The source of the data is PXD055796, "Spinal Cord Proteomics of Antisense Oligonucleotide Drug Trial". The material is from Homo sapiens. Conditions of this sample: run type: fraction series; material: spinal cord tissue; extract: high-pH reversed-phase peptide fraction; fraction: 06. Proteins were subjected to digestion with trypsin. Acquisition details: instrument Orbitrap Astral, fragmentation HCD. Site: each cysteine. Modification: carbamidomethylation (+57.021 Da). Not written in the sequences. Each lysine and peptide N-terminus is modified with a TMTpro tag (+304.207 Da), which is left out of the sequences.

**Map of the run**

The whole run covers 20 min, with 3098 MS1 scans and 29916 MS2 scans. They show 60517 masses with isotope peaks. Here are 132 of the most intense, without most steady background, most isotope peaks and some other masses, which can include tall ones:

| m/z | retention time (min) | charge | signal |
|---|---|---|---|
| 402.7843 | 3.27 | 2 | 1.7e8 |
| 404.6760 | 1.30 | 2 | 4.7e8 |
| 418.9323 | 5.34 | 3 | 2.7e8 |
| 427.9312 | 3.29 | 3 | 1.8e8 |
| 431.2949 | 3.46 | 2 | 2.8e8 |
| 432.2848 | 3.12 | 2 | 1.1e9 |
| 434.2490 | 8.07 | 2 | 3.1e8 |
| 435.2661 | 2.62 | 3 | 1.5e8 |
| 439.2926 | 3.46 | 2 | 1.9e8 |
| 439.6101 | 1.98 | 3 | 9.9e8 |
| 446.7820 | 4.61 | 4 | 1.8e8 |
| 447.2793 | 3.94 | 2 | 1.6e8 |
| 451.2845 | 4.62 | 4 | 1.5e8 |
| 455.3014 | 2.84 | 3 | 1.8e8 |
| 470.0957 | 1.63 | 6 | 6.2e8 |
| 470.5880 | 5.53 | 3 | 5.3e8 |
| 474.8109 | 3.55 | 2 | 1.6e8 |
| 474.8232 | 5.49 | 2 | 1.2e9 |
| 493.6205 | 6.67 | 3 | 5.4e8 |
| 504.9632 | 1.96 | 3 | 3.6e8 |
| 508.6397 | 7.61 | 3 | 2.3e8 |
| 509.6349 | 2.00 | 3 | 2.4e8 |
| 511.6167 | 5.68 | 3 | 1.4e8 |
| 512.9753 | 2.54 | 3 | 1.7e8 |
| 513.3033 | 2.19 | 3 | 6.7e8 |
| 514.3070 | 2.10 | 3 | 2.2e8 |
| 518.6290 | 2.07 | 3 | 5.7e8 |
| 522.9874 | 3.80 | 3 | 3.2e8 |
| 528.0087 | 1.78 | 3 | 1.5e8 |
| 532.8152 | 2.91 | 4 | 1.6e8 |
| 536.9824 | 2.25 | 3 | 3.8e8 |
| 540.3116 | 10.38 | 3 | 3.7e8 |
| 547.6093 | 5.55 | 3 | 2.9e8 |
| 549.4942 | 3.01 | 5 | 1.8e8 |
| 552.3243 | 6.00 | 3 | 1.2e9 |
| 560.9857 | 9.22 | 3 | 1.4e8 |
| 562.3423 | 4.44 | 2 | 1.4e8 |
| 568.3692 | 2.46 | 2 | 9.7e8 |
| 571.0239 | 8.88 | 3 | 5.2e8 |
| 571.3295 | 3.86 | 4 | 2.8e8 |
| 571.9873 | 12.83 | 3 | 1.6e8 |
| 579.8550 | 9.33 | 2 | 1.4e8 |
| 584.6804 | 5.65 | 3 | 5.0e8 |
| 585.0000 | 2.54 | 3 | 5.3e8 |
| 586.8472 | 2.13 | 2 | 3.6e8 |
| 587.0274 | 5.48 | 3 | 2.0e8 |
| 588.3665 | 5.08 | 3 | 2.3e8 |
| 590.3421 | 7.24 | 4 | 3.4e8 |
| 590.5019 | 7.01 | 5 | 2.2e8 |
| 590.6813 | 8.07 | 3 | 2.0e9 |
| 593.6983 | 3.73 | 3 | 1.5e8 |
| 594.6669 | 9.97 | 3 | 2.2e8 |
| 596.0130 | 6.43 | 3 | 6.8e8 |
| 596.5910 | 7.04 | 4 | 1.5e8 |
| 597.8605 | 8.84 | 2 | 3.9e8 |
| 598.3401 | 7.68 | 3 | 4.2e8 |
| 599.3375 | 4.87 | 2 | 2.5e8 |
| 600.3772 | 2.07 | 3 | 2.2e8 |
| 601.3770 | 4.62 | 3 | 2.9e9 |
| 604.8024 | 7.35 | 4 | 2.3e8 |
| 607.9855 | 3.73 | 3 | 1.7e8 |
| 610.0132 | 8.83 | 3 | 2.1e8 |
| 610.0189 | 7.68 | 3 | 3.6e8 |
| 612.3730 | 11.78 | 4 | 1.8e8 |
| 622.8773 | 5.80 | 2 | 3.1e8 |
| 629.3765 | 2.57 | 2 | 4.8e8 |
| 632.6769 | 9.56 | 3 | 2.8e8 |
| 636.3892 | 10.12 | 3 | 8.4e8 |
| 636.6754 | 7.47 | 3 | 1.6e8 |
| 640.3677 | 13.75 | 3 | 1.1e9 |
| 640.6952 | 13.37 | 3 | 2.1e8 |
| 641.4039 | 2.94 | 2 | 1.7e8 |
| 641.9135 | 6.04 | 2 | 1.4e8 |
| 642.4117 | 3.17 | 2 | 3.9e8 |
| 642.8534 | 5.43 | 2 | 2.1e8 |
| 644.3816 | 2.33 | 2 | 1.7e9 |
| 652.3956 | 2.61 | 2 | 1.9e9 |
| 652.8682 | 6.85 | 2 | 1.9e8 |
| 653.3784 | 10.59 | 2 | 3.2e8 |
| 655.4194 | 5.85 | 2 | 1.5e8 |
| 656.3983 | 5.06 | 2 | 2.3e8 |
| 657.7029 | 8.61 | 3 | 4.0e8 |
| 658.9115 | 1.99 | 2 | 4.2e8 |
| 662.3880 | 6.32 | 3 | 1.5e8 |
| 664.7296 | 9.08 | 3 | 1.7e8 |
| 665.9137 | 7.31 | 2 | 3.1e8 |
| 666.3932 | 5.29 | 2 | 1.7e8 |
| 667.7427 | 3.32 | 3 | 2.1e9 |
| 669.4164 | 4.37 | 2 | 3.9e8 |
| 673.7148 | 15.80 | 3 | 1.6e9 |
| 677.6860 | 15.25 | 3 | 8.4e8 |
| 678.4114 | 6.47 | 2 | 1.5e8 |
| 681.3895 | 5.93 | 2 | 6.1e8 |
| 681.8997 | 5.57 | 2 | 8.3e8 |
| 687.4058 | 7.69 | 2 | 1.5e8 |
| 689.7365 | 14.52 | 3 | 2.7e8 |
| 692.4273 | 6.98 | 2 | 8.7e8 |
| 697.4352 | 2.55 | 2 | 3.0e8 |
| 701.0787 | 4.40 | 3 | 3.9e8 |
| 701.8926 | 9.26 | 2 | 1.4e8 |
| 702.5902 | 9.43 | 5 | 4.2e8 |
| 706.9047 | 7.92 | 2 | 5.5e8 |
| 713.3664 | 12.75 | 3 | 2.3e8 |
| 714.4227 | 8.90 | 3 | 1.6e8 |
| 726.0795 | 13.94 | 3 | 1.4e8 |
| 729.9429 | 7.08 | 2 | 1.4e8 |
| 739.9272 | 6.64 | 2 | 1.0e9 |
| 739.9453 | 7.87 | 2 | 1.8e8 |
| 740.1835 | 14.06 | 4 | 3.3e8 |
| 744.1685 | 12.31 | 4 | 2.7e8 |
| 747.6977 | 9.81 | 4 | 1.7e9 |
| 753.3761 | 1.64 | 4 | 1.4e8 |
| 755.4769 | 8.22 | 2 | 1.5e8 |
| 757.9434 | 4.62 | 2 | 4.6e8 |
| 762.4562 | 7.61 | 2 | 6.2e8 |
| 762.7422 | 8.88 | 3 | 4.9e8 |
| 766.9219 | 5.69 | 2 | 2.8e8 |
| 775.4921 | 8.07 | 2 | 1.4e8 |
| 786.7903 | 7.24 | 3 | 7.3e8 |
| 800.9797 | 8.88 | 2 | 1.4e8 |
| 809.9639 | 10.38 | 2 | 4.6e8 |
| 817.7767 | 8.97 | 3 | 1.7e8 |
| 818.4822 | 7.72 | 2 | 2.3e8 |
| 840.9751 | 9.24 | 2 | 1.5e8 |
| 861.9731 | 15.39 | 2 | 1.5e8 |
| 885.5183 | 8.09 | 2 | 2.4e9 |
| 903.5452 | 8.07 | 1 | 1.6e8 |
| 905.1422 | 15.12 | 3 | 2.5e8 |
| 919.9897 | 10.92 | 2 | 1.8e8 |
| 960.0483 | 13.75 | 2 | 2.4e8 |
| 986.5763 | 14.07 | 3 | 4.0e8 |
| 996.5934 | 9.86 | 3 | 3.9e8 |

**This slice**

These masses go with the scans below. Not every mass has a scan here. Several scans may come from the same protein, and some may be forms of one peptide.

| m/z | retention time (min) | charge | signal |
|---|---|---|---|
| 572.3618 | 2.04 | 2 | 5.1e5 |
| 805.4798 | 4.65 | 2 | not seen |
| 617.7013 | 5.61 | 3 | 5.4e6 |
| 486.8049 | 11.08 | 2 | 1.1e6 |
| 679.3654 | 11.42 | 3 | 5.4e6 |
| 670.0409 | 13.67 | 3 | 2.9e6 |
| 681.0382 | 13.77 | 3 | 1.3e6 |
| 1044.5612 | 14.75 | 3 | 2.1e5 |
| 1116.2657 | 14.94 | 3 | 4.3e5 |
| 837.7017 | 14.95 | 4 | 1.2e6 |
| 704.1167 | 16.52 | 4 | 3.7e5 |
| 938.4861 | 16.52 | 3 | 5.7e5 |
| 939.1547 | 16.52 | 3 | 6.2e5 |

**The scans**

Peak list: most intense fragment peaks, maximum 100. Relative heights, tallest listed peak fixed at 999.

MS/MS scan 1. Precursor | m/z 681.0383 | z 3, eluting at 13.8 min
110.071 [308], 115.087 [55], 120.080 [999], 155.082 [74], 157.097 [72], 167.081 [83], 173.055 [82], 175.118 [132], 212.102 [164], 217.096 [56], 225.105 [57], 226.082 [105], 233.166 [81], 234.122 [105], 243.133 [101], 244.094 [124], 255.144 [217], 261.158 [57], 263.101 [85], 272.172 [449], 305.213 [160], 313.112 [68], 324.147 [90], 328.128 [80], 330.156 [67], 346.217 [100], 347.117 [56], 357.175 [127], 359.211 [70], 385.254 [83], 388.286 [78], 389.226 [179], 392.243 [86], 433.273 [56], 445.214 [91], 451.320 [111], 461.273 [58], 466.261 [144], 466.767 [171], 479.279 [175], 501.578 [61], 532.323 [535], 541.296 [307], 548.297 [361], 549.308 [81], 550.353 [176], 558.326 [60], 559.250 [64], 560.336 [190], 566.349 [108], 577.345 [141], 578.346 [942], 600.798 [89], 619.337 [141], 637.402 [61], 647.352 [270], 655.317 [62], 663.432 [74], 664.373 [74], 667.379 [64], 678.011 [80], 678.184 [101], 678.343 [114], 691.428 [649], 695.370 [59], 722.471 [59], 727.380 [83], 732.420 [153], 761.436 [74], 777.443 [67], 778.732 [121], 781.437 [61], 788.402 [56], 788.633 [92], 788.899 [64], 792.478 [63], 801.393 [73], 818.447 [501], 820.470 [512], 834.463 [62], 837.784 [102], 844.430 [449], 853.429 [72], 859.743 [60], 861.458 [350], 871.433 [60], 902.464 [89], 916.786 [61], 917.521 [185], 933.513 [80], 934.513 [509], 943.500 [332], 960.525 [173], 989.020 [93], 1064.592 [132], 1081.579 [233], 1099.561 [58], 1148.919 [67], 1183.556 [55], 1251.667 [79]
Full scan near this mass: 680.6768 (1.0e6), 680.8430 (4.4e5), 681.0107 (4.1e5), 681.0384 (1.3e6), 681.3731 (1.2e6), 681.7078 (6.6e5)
Proposed peptide: SSVLENFVGR(cit)DFLPR, probable, 90%
Fragment matches:
120.080	imm F
157.097	internal VG
175.118	y1
226.082	internal EN-H2O
233.166	internal FL-CO
243.133	internal LE
244.094	internal EN
255.144	y2-NH3
261.158	internal FL
263.101	internal DF
272.172	y2
305.213	whole tag
357.175	internal LEN
385.254	y3
392.243	b1
479.279	b2
532.323	y4
550.353	a3
560.336	b3-H2O
578.346	b3
647.352	y5
663.432	a4
691.428	b4
792.478	a5
820.470	b5
844.430	y7-NH3
861.458	y7
934.513	b6
943.500	y8-NH3
960.525	y8
1081.579	b7

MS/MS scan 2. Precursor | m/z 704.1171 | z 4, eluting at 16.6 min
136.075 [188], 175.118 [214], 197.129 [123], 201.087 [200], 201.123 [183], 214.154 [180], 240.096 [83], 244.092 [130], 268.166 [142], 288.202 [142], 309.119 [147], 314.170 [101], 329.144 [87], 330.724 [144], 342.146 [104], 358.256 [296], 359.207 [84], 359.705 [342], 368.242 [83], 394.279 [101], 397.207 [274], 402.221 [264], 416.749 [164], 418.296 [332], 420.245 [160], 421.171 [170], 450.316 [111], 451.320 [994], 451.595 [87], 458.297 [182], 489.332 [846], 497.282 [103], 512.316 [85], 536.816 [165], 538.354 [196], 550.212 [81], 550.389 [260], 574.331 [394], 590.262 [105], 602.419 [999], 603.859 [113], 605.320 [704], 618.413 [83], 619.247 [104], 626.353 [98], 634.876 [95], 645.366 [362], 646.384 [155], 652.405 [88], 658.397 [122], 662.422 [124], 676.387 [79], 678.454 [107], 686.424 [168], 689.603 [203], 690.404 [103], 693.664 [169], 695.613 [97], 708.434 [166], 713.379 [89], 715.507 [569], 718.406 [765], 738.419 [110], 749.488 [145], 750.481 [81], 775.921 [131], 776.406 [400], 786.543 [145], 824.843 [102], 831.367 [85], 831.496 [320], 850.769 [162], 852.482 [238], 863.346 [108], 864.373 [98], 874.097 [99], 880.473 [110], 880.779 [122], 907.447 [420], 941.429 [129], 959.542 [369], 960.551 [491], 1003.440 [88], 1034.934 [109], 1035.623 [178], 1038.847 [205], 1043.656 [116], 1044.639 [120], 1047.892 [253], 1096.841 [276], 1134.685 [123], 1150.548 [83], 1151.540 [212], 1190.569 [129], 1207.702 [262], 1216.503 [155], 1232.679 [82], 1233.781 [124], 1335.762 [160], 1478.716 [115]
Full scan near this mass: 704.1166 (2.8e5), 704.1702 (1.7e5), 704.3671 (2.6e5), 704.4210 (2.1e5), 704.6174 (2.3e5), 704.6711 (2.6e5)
Proposed peptide: LAILAEQYEQSINEMMASQALR, confident, 99%
Fragment matches:
136.075	imm Y
175.118	y1
288.202	y2
314.170	internal LAE
329.144	internal AEQ
418.296	b1
421.171	internal EQY
489.332	b2
550.212	internal EQYE
574.331	y5
602.419	b3
645.366	y6
715.507	b4
776.406	y7
786.543	b5
907.447	y8
941.429	y16-NH3(2+)
1043.656	b7
1150.548	y10
1335.762	b9
1478.716	y13

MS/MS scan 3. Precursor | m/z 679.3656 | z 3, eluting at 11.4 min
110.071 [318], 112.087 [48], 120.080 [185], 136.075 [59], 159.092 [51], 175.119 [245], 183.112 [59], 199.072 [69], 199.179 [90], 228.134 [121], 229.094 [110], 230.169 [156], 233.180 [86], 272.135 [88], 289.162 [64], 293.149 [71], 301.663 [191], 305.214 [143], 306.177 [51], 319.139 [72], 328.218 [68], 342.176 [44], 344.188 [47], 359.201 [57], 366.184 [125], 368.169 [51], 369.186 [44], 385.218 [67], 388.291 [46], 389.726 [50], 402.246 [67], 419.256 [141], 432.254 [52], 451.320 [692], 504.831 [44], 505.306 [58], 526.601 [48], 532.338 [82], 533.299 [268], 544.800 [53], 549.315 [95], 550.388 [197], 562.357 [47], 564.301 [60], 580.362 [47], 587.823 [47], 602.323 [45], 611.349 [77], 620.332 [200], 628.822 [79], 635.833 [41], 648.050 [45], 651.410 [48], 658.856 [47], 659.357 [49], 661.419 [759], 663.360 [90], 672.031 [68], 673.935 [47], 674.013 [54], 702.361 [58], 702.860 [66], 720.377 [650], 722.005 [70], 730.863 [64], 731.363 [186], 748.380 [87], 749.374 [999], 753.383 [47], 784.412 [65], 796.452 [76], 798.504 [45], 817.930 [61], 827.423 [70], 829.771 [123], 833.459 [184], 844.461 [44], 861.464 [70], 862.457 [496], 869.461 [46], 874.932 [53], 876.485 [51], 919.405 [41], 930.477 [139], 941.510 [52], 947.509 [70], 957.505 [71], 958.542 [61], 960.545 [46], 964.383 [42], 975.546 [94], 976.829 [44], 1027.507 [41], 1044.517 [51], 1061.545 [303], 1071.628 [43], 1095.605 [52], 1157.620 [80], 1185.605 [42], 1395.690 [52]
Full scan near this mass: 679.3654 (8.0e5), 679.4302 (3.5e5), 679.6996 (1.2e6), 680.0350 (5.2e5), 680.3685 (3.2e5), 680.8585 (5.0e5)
Proposed peptide: NNSELLNNLGNFINR, confident, 99%
Fragment matches:
112.087	imm R-NH3
120.080	imm F
175.119	y1
228.134	internal LN
229.094	internal NN
272.135	y2-NH3
289.162	y2
305.214	whole tag
319.139	internal GNF
342.176	internal LNN
385.218	y3-NH3
402.246	y3
419.256	b1
505.306	a2
533.299	b2
549.315	y4
587.823	y10(2+)
602.323	b3-H2O
620.332	b3
663.360	y5
720.377	y6
731.363	b4-H2O
749.374	b4
833.459	y7
862.457	b5
930.477	y8-NH3
947.509	y8
975.546	b6
1044.517	y9-NH3
1061.545	y9
1185.605	b8-H2O

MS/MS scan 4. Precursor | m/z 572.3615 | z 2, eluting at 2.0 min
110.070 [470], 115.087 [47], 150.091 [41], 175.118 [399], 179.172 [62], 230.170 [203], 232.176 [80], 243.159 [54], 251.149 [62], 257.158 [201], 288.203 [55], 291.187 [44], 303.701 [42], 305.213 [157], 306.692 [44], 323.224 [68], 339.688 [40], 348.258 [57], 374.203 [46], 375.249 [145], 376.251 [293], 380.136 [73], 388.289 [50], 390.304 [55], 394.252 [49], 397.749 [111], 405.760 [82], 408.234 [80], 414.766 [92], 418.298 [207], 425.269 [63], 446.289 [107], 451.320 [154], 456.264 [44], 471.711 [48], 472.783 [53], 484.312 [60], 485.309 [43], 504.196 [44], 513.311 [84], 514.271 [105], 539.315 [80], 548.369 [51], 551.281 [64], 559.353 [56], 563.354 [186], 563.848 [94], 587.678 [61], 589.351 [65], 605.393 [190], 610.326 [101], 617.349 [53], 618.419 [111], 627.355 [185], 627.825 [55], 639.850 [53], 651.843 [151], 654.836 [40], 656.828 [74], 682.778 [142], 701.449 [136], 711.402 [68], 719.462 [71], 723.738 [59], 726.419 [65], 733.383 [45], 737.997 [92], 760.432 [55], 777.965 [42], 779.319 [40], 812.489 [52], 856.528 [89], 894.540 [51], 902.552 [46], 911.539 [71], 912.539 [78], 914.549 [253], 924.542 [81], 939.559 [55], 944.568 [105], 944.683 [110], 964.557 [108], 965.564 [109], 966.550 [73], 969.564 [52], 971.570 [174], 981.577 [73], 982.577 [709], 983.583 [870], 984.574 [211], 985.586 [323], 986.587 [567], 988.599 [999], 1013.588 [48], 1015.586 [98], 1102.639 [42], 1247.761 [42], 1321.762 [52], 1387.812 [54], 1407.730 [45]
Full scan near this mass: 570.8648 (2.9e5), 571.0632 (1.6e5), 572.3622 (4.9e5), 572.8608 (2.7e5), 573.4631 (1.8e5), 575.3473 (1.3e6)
Proposed peptide: IVTTHIR, confident, 98%
Fragment matches:
110.070	imm H
175.118	y1
288.203	y2
305.213	whole tag
390.304	a1
408.234	y3-NH3
418.298	b1
425.269	y3
485.309	b6(2+)
563.354	p-H2O(2+)
563.848	p-NH3(2+)
610.326	y5-NH3
618.419	b3
627.355	y5
701.449	b4-H2O
719.462	b4
726.419	y6
856.528	b5

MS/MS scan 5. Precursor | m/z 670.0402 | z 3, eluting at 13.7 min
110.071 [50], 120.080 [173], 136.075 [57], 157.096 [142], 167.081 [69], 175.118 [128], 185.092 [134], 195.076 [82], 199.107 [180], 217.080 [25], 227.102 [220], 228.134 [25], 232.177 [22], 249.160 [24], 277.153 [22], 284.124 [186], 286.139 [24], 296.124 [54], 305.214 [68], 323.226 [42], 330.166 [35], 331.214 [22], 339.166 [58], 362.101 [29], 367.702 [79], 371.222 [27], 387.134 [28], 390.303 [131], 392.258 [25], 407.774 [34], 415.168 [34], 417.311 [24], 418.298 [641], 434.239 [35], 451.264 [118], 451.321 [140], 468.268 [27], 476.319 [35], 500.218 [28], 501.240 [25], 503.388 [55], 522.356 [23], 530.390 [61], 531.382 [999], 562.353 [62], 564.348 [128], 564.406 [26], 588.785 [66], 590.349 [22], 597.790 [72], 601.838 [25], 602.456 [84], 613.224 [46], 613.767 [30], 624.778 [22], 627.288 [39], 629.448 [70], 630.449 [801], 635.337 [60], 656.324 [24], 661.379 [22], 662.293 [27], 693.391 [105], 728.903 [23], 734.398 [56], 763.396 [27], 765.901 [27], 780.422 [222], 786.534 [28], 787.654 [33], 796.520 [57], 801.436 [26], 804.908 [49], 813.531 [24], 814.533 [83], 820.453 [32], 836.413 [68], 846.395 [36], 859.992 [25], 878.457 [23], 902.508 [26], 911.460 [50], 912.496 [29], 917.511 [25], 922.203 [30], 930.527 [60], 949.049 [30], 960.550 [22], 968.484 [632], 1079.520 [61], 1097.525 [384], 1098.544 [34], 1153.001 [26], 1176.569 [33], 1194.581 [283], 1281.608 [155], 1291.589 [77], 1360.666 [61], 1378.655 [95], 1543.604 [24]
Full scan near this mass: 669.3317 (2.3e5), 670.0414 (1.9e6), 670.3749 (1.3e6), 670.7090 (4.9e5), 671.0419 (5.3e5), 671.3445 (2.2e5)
Proposed peptide: LLVPSPEGMSEIYLR, confident, 99%
Fragment matches:
136.075	imm Y
157.096	internal PS-CO
167.081	internal PS-H2O
175.118	y1
185.092	internal PS
199.107	internal PE-CO
217.080	internal SE
227.102	internal PE
249.160	internal IY-CO
277.153	internal IY
284.124	internal PEG
305.214	whole tag
330.166	internal SEI
390.303	a1
418.298	b1
434.239	y3-NH3
451.264	y3
503.388	a2
531.382	b2
564.348	y4
588.785	y10-H2O(2+)
597.790	y10(2+)
602.456	a3
630.449	b3
693.391	y5
763.396	y6-NH3
780.422	y6
786.534	a5
796.520	b5-H2O
814.533	b5
911.460	y7
968.484	y8
1079.520	y9-H2O
1097.525	y9
1176.569	y10-H2O
1194.581	y10
1281.608	y11
1378.655	y12

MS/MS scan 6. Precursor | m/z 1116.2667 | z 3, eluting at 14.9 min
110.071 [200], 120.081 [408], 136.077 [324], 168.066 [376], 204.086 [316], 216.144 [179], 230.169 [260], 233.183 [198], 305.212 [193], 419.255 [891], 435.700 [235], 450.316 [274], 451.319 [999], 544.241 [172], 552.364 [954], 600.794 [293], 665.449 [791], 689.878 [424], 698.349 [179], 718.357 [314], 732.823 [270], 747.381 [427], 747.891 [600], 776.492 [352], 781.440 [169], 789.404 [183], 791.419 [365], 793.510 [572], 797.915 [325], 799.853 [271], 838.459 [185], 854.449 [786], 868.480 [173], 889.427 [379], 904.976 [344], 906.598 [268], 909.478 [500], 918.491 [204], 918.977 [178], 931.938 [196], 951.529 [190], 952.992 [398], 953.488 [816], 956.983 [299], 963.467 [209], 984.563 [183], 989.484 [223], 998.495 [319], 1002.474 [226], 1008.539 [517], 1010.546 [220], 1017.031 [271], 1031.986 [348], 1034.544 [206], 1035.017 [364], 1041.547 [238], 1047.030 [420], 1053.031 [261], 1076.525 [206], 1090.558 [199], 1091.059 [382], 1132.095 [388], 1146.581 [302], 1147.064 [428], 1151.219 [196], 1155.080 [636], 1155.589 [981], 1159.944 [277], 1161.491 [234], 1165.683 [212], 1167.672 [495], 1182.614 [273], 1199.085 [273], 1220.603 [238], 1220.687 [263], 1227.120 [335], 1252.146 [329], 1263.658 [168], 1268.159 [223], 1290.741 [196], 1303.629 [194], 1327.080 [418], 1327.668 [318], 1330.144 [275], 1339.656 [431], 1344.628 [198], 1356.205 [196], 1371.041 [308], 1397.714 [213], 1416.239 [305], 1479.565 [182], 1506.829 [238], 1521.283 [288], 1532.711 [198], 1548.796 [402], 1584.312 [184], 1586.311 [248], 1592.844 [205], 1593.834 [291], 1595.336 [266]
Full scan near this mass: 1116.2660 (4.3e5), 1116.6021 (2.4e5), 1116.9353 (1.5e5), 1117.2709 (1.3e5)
Proposed peptide: NPEEDGKDTLQCIAEMLQITK picked at isotope +1, confident, 99%
Fragment matches:
305.212	whole tag
419.255	b1
451.319	y1
552.364	y2
665.449	y3
689.878	b7(2+)
747.381	b8(2+)
776.492	y4-NH3
789.404	b9-NH3(2+)
793.510	y4
797.915	b9(2+)
854.449	b10(2+)
889.427	b5
906.598	y5
909.478	b11-H2O(2+)
918.491	b11(2+)
989.484	b12-H2O(2+)
998.495	b12(2+)
1090.558	b14(2+)
1091.059	b14(2+) isotope
1146.581	b15-NH3(2+)
1155.080	b15(2+)
1155.589	b15(2+) isotope
1220.603	b16(2+)
1220.687	y8-NH3
1268.159	b17-H2O(2+)
1397.714	b19(2+)

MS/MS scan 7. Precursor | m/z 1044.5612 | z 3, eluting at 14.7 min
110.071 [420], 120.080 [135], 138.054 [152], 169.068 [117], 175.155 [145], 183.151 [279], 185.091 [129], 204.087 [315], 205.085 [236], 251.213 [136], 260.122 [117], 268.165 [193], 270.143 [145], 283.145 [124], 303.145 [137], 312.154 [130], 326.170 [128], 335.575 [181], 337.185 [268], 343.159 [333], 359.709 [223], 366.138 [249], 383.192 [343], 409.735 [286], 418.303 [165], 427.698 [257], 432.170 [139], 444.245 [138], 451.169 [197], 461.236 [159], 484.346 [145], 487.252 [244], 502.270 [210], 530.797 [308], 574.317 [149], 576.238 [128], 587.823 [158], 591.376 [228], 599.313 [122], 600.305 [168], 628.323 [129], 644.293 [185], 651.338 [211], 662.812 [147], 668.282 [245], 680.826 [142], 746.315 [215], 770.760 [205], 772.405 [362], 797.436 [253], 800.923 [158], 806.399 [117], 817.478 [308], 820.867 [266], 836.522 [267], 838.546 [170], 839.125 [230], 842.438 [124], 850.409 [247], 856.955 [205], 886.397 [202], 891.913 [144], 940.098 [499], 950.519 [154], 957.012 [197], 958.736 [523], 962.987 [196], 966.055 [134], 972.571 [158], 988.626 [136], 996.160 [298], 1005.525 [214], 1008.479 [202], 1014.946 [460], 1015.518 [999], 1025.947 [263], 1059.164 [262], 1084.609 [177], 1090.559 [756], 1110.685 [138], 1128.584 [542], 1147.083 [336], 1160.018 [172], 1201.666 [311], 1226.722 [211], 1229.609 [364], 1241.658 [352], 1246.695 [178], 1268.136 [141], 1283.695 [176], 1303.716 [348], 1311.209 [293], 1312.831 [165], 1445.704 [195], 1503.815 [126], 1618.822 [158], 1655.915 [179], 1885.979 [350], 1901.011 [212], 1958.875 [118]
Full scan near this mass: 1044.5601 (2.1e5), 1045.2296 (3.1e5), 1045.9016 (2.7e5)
Proposed peptide: QLANSLESVGPIDYVLPSCGIIASAPR, possible, 55%
Fragment matches:
1128.584	y11
1241.658	y12
1246.695	b9
1303.716	b10
1618.822	y15
1885.979	y18

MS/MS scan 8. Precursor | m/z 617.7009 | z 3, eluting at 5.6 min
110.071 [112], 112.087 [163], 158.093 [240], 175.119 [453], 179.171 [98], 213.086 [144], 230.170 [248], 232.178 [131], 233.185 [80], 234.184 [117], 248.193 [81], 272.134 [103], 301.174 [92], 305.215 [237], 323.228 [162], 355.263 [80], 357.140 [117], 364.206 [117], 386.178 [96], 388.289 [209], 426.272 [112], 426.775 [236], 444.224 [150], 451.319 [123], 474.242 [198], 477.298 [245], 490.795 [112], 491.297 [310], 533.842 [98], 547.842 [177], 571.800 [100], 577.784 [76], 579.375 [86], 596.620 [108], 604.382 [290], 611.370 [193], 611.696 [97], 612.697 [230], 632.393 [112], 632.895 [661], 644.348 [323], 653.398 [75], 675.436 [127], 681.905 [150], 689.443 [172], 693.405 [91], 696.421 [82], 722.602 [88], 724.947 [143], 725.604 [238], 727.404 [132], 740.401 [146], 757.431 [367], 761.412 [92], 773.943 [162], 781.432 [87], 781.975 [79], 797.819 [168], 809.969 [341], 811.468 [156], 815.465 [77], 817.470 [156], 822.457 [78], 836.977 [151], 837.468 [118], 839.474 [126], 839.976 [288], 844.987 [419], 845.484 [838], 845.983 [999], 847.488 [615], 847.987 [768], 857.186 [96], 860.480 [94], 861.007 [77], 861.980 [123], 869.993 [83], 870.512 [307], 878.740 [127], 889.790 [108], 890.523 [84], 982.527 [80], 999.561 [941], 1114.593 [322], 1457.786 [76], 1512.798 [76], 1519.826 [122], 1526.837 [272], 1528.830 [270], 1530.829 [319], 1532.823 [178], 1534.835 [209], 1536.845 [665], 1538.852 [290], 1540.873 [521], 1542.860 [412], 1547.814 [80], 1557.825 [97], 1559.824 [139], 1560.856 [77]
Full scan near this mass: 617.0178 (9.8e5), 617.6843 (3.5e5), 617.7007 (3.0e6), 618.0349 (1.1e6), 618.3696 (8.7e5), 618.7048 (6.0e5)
Proposed peptide: KDEILGIANNR, confident, 99%
Fragment matches:
112.087	imm R-NH3
158.093	y1-NH3
175.119	y1
272.134	y2-NH3
305.215	whole tag
386.178	y3-NH3
426.775	b2(2+)
474.242	y4
491.297	b3(2+)
547.842	b4(2+)
604.382	b5(2+)
611.696	p-H2O(3+)
632.895	b6(2+)
644.348	y6
689.443	b7(2+)
724.947	b8(2+)
740.401	y7-NH3
757.431	y7
781.975	b9(2+)
870.512	y8
982.527	y9-NH3
999.561	y9
1114.593	y10

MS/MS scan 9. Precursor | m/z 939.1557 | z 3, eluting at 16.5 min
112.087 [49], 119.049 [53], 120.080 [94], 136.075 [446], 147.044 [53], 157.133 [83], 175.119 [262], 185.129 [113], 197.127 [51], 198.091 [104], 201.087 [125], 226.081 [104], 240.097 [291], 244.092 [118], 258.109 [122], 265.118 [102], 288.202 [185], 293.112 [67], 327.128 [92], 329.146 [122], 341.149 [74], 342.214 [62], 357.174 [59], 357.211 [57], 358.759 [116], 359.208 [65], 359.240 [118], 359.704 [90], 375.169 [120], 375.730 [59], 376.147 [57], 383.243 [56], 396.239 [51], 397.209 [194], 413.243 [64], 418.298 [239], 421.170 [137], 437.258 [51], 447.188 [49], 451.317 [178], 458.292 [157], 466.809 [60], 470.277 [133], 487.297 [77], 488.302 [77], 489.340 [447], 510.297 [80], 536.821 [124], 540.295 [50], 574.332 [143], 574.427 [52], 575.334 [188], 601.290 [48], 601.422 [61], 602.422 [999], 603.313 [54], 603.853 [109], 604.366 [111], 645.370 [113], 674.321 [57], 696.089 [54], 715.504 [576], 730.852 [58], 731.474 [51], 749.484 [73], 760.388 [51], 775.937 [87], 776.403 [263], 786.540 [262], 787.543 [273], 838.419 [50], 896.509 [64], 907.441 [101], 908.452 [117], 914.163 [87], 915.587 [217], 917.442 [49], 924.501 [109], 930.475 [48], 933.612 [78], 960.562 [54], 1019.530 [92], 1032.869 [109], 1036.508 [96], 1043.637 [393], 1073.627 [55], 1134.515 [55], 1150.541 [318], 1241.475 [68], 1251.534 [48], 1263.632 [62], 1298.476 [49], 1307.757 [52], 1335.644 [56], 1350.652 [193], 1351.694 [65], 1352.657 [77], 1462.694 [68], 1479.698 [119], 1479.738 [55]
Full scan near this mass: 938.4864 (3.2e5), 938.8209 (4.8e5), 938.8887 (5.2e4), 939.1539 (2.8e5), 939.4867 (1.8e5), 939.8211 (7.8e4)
Proposed peptide: LAILAEQYEQSINEMMASQALR picked at isotope +2, confident, 99%
Fragment matches:
112.087	imm R-NH3
136.075	imm Y
157.133	internal AI-CO
175.119	y1
185.129	internal AI
201.087	internal AE
226.081	internal NE-H2O
240.097	internal EQ-H2O
244.092	internal NE
258.109	internal EQ
265.118	internal YE-CO
288.202	y2
293.112	internal YE
329.146	internal AEQ
342.214	y3-NH3
357.174	internal INE
359.240	y3
418.298	b1
421.170	internal EQY
470.277	y4-NH3
487.297	y4
489.340	b2
574.332	y5
574.427	a3
575.334	y5 isotope
602.422	b3
645.370	y6
715.504	b4
730.852	y13-H2O(2+)
776.403	y7
786.540	b5
787.543	b5 isotope
907.441	y8
908.452	y8 isotope
915.587	b6
1036.508	y9
1043.637	b7
1150.541	y10
1263.632	y11
1350.652	y12

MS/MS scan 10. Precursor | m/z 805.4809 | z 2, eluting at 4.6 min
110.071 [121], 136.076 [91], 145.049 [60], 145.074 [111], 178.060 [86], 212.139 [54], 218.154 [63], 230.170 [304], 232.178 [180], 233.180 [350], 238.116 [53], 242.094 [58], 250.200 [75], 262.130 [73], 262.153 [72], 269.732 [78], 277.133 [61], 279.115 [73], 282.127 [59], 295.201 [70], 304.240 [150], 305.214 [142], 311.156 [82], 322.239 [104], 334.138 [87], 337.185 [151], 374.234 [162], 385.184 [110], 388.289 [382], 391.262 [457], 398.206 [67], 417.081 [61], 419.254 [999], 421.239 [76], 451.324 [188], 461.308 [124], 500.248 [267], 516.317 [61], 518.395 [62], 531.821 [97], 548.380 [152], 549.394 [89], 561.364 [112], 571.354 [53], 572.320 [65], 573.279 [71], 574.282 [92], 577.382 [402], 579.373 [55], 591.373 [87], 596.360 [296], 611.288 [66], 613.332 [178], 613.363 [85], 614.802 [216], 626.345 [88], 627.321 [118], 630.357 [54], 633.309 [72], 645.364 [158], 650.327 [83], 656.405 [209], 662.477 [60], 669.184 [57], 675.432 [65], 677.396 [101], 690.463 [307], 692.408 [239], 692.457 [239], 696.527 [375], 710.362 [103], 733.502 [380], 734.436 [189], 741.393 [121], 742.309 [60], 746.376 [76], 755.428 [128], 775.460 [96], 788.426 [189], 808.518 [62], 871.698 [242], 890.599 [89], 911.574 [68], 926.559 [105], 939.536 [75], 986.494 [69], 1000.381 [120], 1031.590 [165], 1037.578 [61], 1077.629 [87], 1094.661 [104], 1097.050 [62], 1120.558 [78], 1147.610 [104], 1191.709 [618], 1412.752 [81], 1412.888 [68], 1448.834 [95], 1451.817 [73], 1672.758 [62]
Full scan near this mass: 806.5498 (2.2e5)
Proposed peptide: NPPAAYIQK, confident, 99%
Fragment matches:
136.076	imm Y
305.214	whole tag
337.185	internal PPAA
391.262	a1
419.254	b1
451.324	y1
500.248	internal PPAAY
516.317	b2
579.373	y2
596.360	y8(2+)
613.332	internal PPAAYI
613.363	b3
675.432	y3-NH3
692.457	y3
755.428	b5
926.559	y5
1031.590	b7
1077.629	y7-NH3
1094.661	y7
1191.709	y8

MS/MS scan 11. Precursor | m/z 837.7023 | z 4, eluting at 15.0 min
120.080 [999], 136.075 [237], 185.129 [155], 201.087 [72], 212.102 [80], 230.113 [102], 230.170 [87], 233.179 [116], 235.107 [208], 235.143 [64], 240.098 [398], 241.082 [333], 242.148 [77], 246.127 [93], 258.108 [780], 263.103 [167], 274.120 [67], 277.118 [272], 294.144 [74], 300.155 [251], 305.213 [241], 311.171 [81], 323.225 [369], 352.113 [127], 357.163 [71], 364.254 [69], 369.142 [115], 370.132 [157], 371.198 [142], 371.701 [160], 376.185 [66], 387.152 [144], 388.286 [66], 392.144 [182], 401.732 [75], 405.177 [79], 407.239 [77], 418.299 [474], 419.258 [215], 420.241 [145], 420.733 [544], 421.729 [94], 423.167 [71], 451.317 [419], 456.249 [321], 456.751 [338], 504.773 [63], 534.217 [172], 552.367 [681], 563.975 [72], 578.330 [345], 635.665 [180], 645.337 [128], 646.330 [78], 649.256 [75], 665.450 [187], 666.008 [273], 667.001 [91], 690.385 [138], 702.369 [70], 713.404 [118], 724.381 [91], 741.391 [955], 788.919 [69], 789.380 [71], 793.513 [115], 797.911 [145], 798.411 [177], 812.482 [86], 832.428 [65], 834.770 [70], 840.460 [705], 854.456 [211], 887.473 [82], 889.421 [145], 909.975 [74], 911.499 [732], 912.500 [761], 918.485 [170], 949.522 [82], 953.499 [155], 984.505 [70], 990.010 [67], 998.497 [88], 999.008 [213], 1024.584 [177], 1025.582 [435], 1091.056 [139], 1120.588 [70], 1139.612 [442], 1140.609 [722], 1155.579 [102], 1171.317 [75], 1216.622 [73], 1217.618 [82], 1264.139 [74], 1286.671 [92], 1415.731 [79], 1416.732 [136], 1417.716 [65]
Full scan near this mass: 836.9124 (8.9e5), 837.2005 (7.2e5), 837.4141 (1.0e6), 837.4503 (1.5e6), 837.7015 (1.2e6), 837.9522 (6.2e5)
Proposed peptide: NPEEDGKDTLQCIAEMLQITK picked at isotope +2, probable, 90%
Fragment matches:
305.213	whole tag
419.258	b1
451.317	y1
552.367	y2
665.450	y3
793.513	y4
797.911	b9(2+)
798.411	b9(2+) isotope
854.456	b10(2+)
889.421	b5
909.975	b11-NH3(2+)
918.485	b11(2+)
998.497	b12(2+)
1415.731	y19(2+)

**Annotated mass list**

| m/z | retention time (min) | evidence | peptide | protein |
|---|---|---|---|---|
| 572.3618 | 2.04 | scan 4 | IVTTHIR | DNM1 |
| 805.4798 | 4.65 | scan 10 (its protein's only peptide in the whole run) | NPPAAYIQK | FMNL1 (rests on one peptide) |
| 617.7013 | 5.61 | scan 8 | KDEILGIANNR | FERMT3 |
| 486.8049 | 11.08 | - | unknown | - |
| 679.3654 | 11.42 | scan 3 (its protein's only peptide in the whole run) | NNSELLNNLGNFINR | MARS1 (rests on one peptide) |
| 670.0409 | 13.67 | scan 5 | LLVPSPEGMSEIYLR | FERMT3 |
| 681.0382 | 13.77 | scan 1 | SSVLENFVGR(cit)DFLPR | DNM1 (or a close relative) |
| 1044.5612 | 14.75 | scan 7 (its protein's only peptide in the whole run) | QLANSLESVGPIDYVLPSCGIIASAPR (uncertain) | INPP5F, if the peptide is right (rests on one peptide) |
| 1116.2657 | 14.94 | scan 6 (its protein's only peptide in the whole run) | NPEEDGKDTLQCIAEMLQITK picked at isotope +1 | INPP5F (rests on one peptide) |
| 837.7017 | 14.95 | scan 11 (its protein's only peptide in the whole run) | NPEEDGKDTLQCIAEMLQITK picked at isotope +2 | INPP5F (rests on one peptide) |
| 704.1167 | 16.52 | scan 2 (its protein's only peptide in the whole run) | LAILAEQYEQSINEMMASQALR | TAOK3 (rests on one peptide) |
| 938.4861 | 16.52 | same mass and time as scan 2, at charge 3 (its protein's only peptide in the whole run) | LAILAEQYEQSINEMMASQALR | TAOK3 (rests on one peptide) |
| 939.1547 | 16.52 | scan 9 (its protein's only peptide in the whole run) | LAILAEQYEQSINEMMASQALR picked at isotope +2 | TAOK3 (rests on one peptide) |

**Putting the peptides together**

- Scans 1 and 4: 2 peptides of Dynamin-1 (DNM1, Q05193). These scans cover residues 45-59 and 459-465 of its 864 residues. 1 of the peptides could also come from a close relative.
- Scans 5 and 8: 2 peptides of Fermitin family homolog 3 (FERMT3, Q86UX7). These scans cover residues 424-438 and 567-577 of its 667 residues.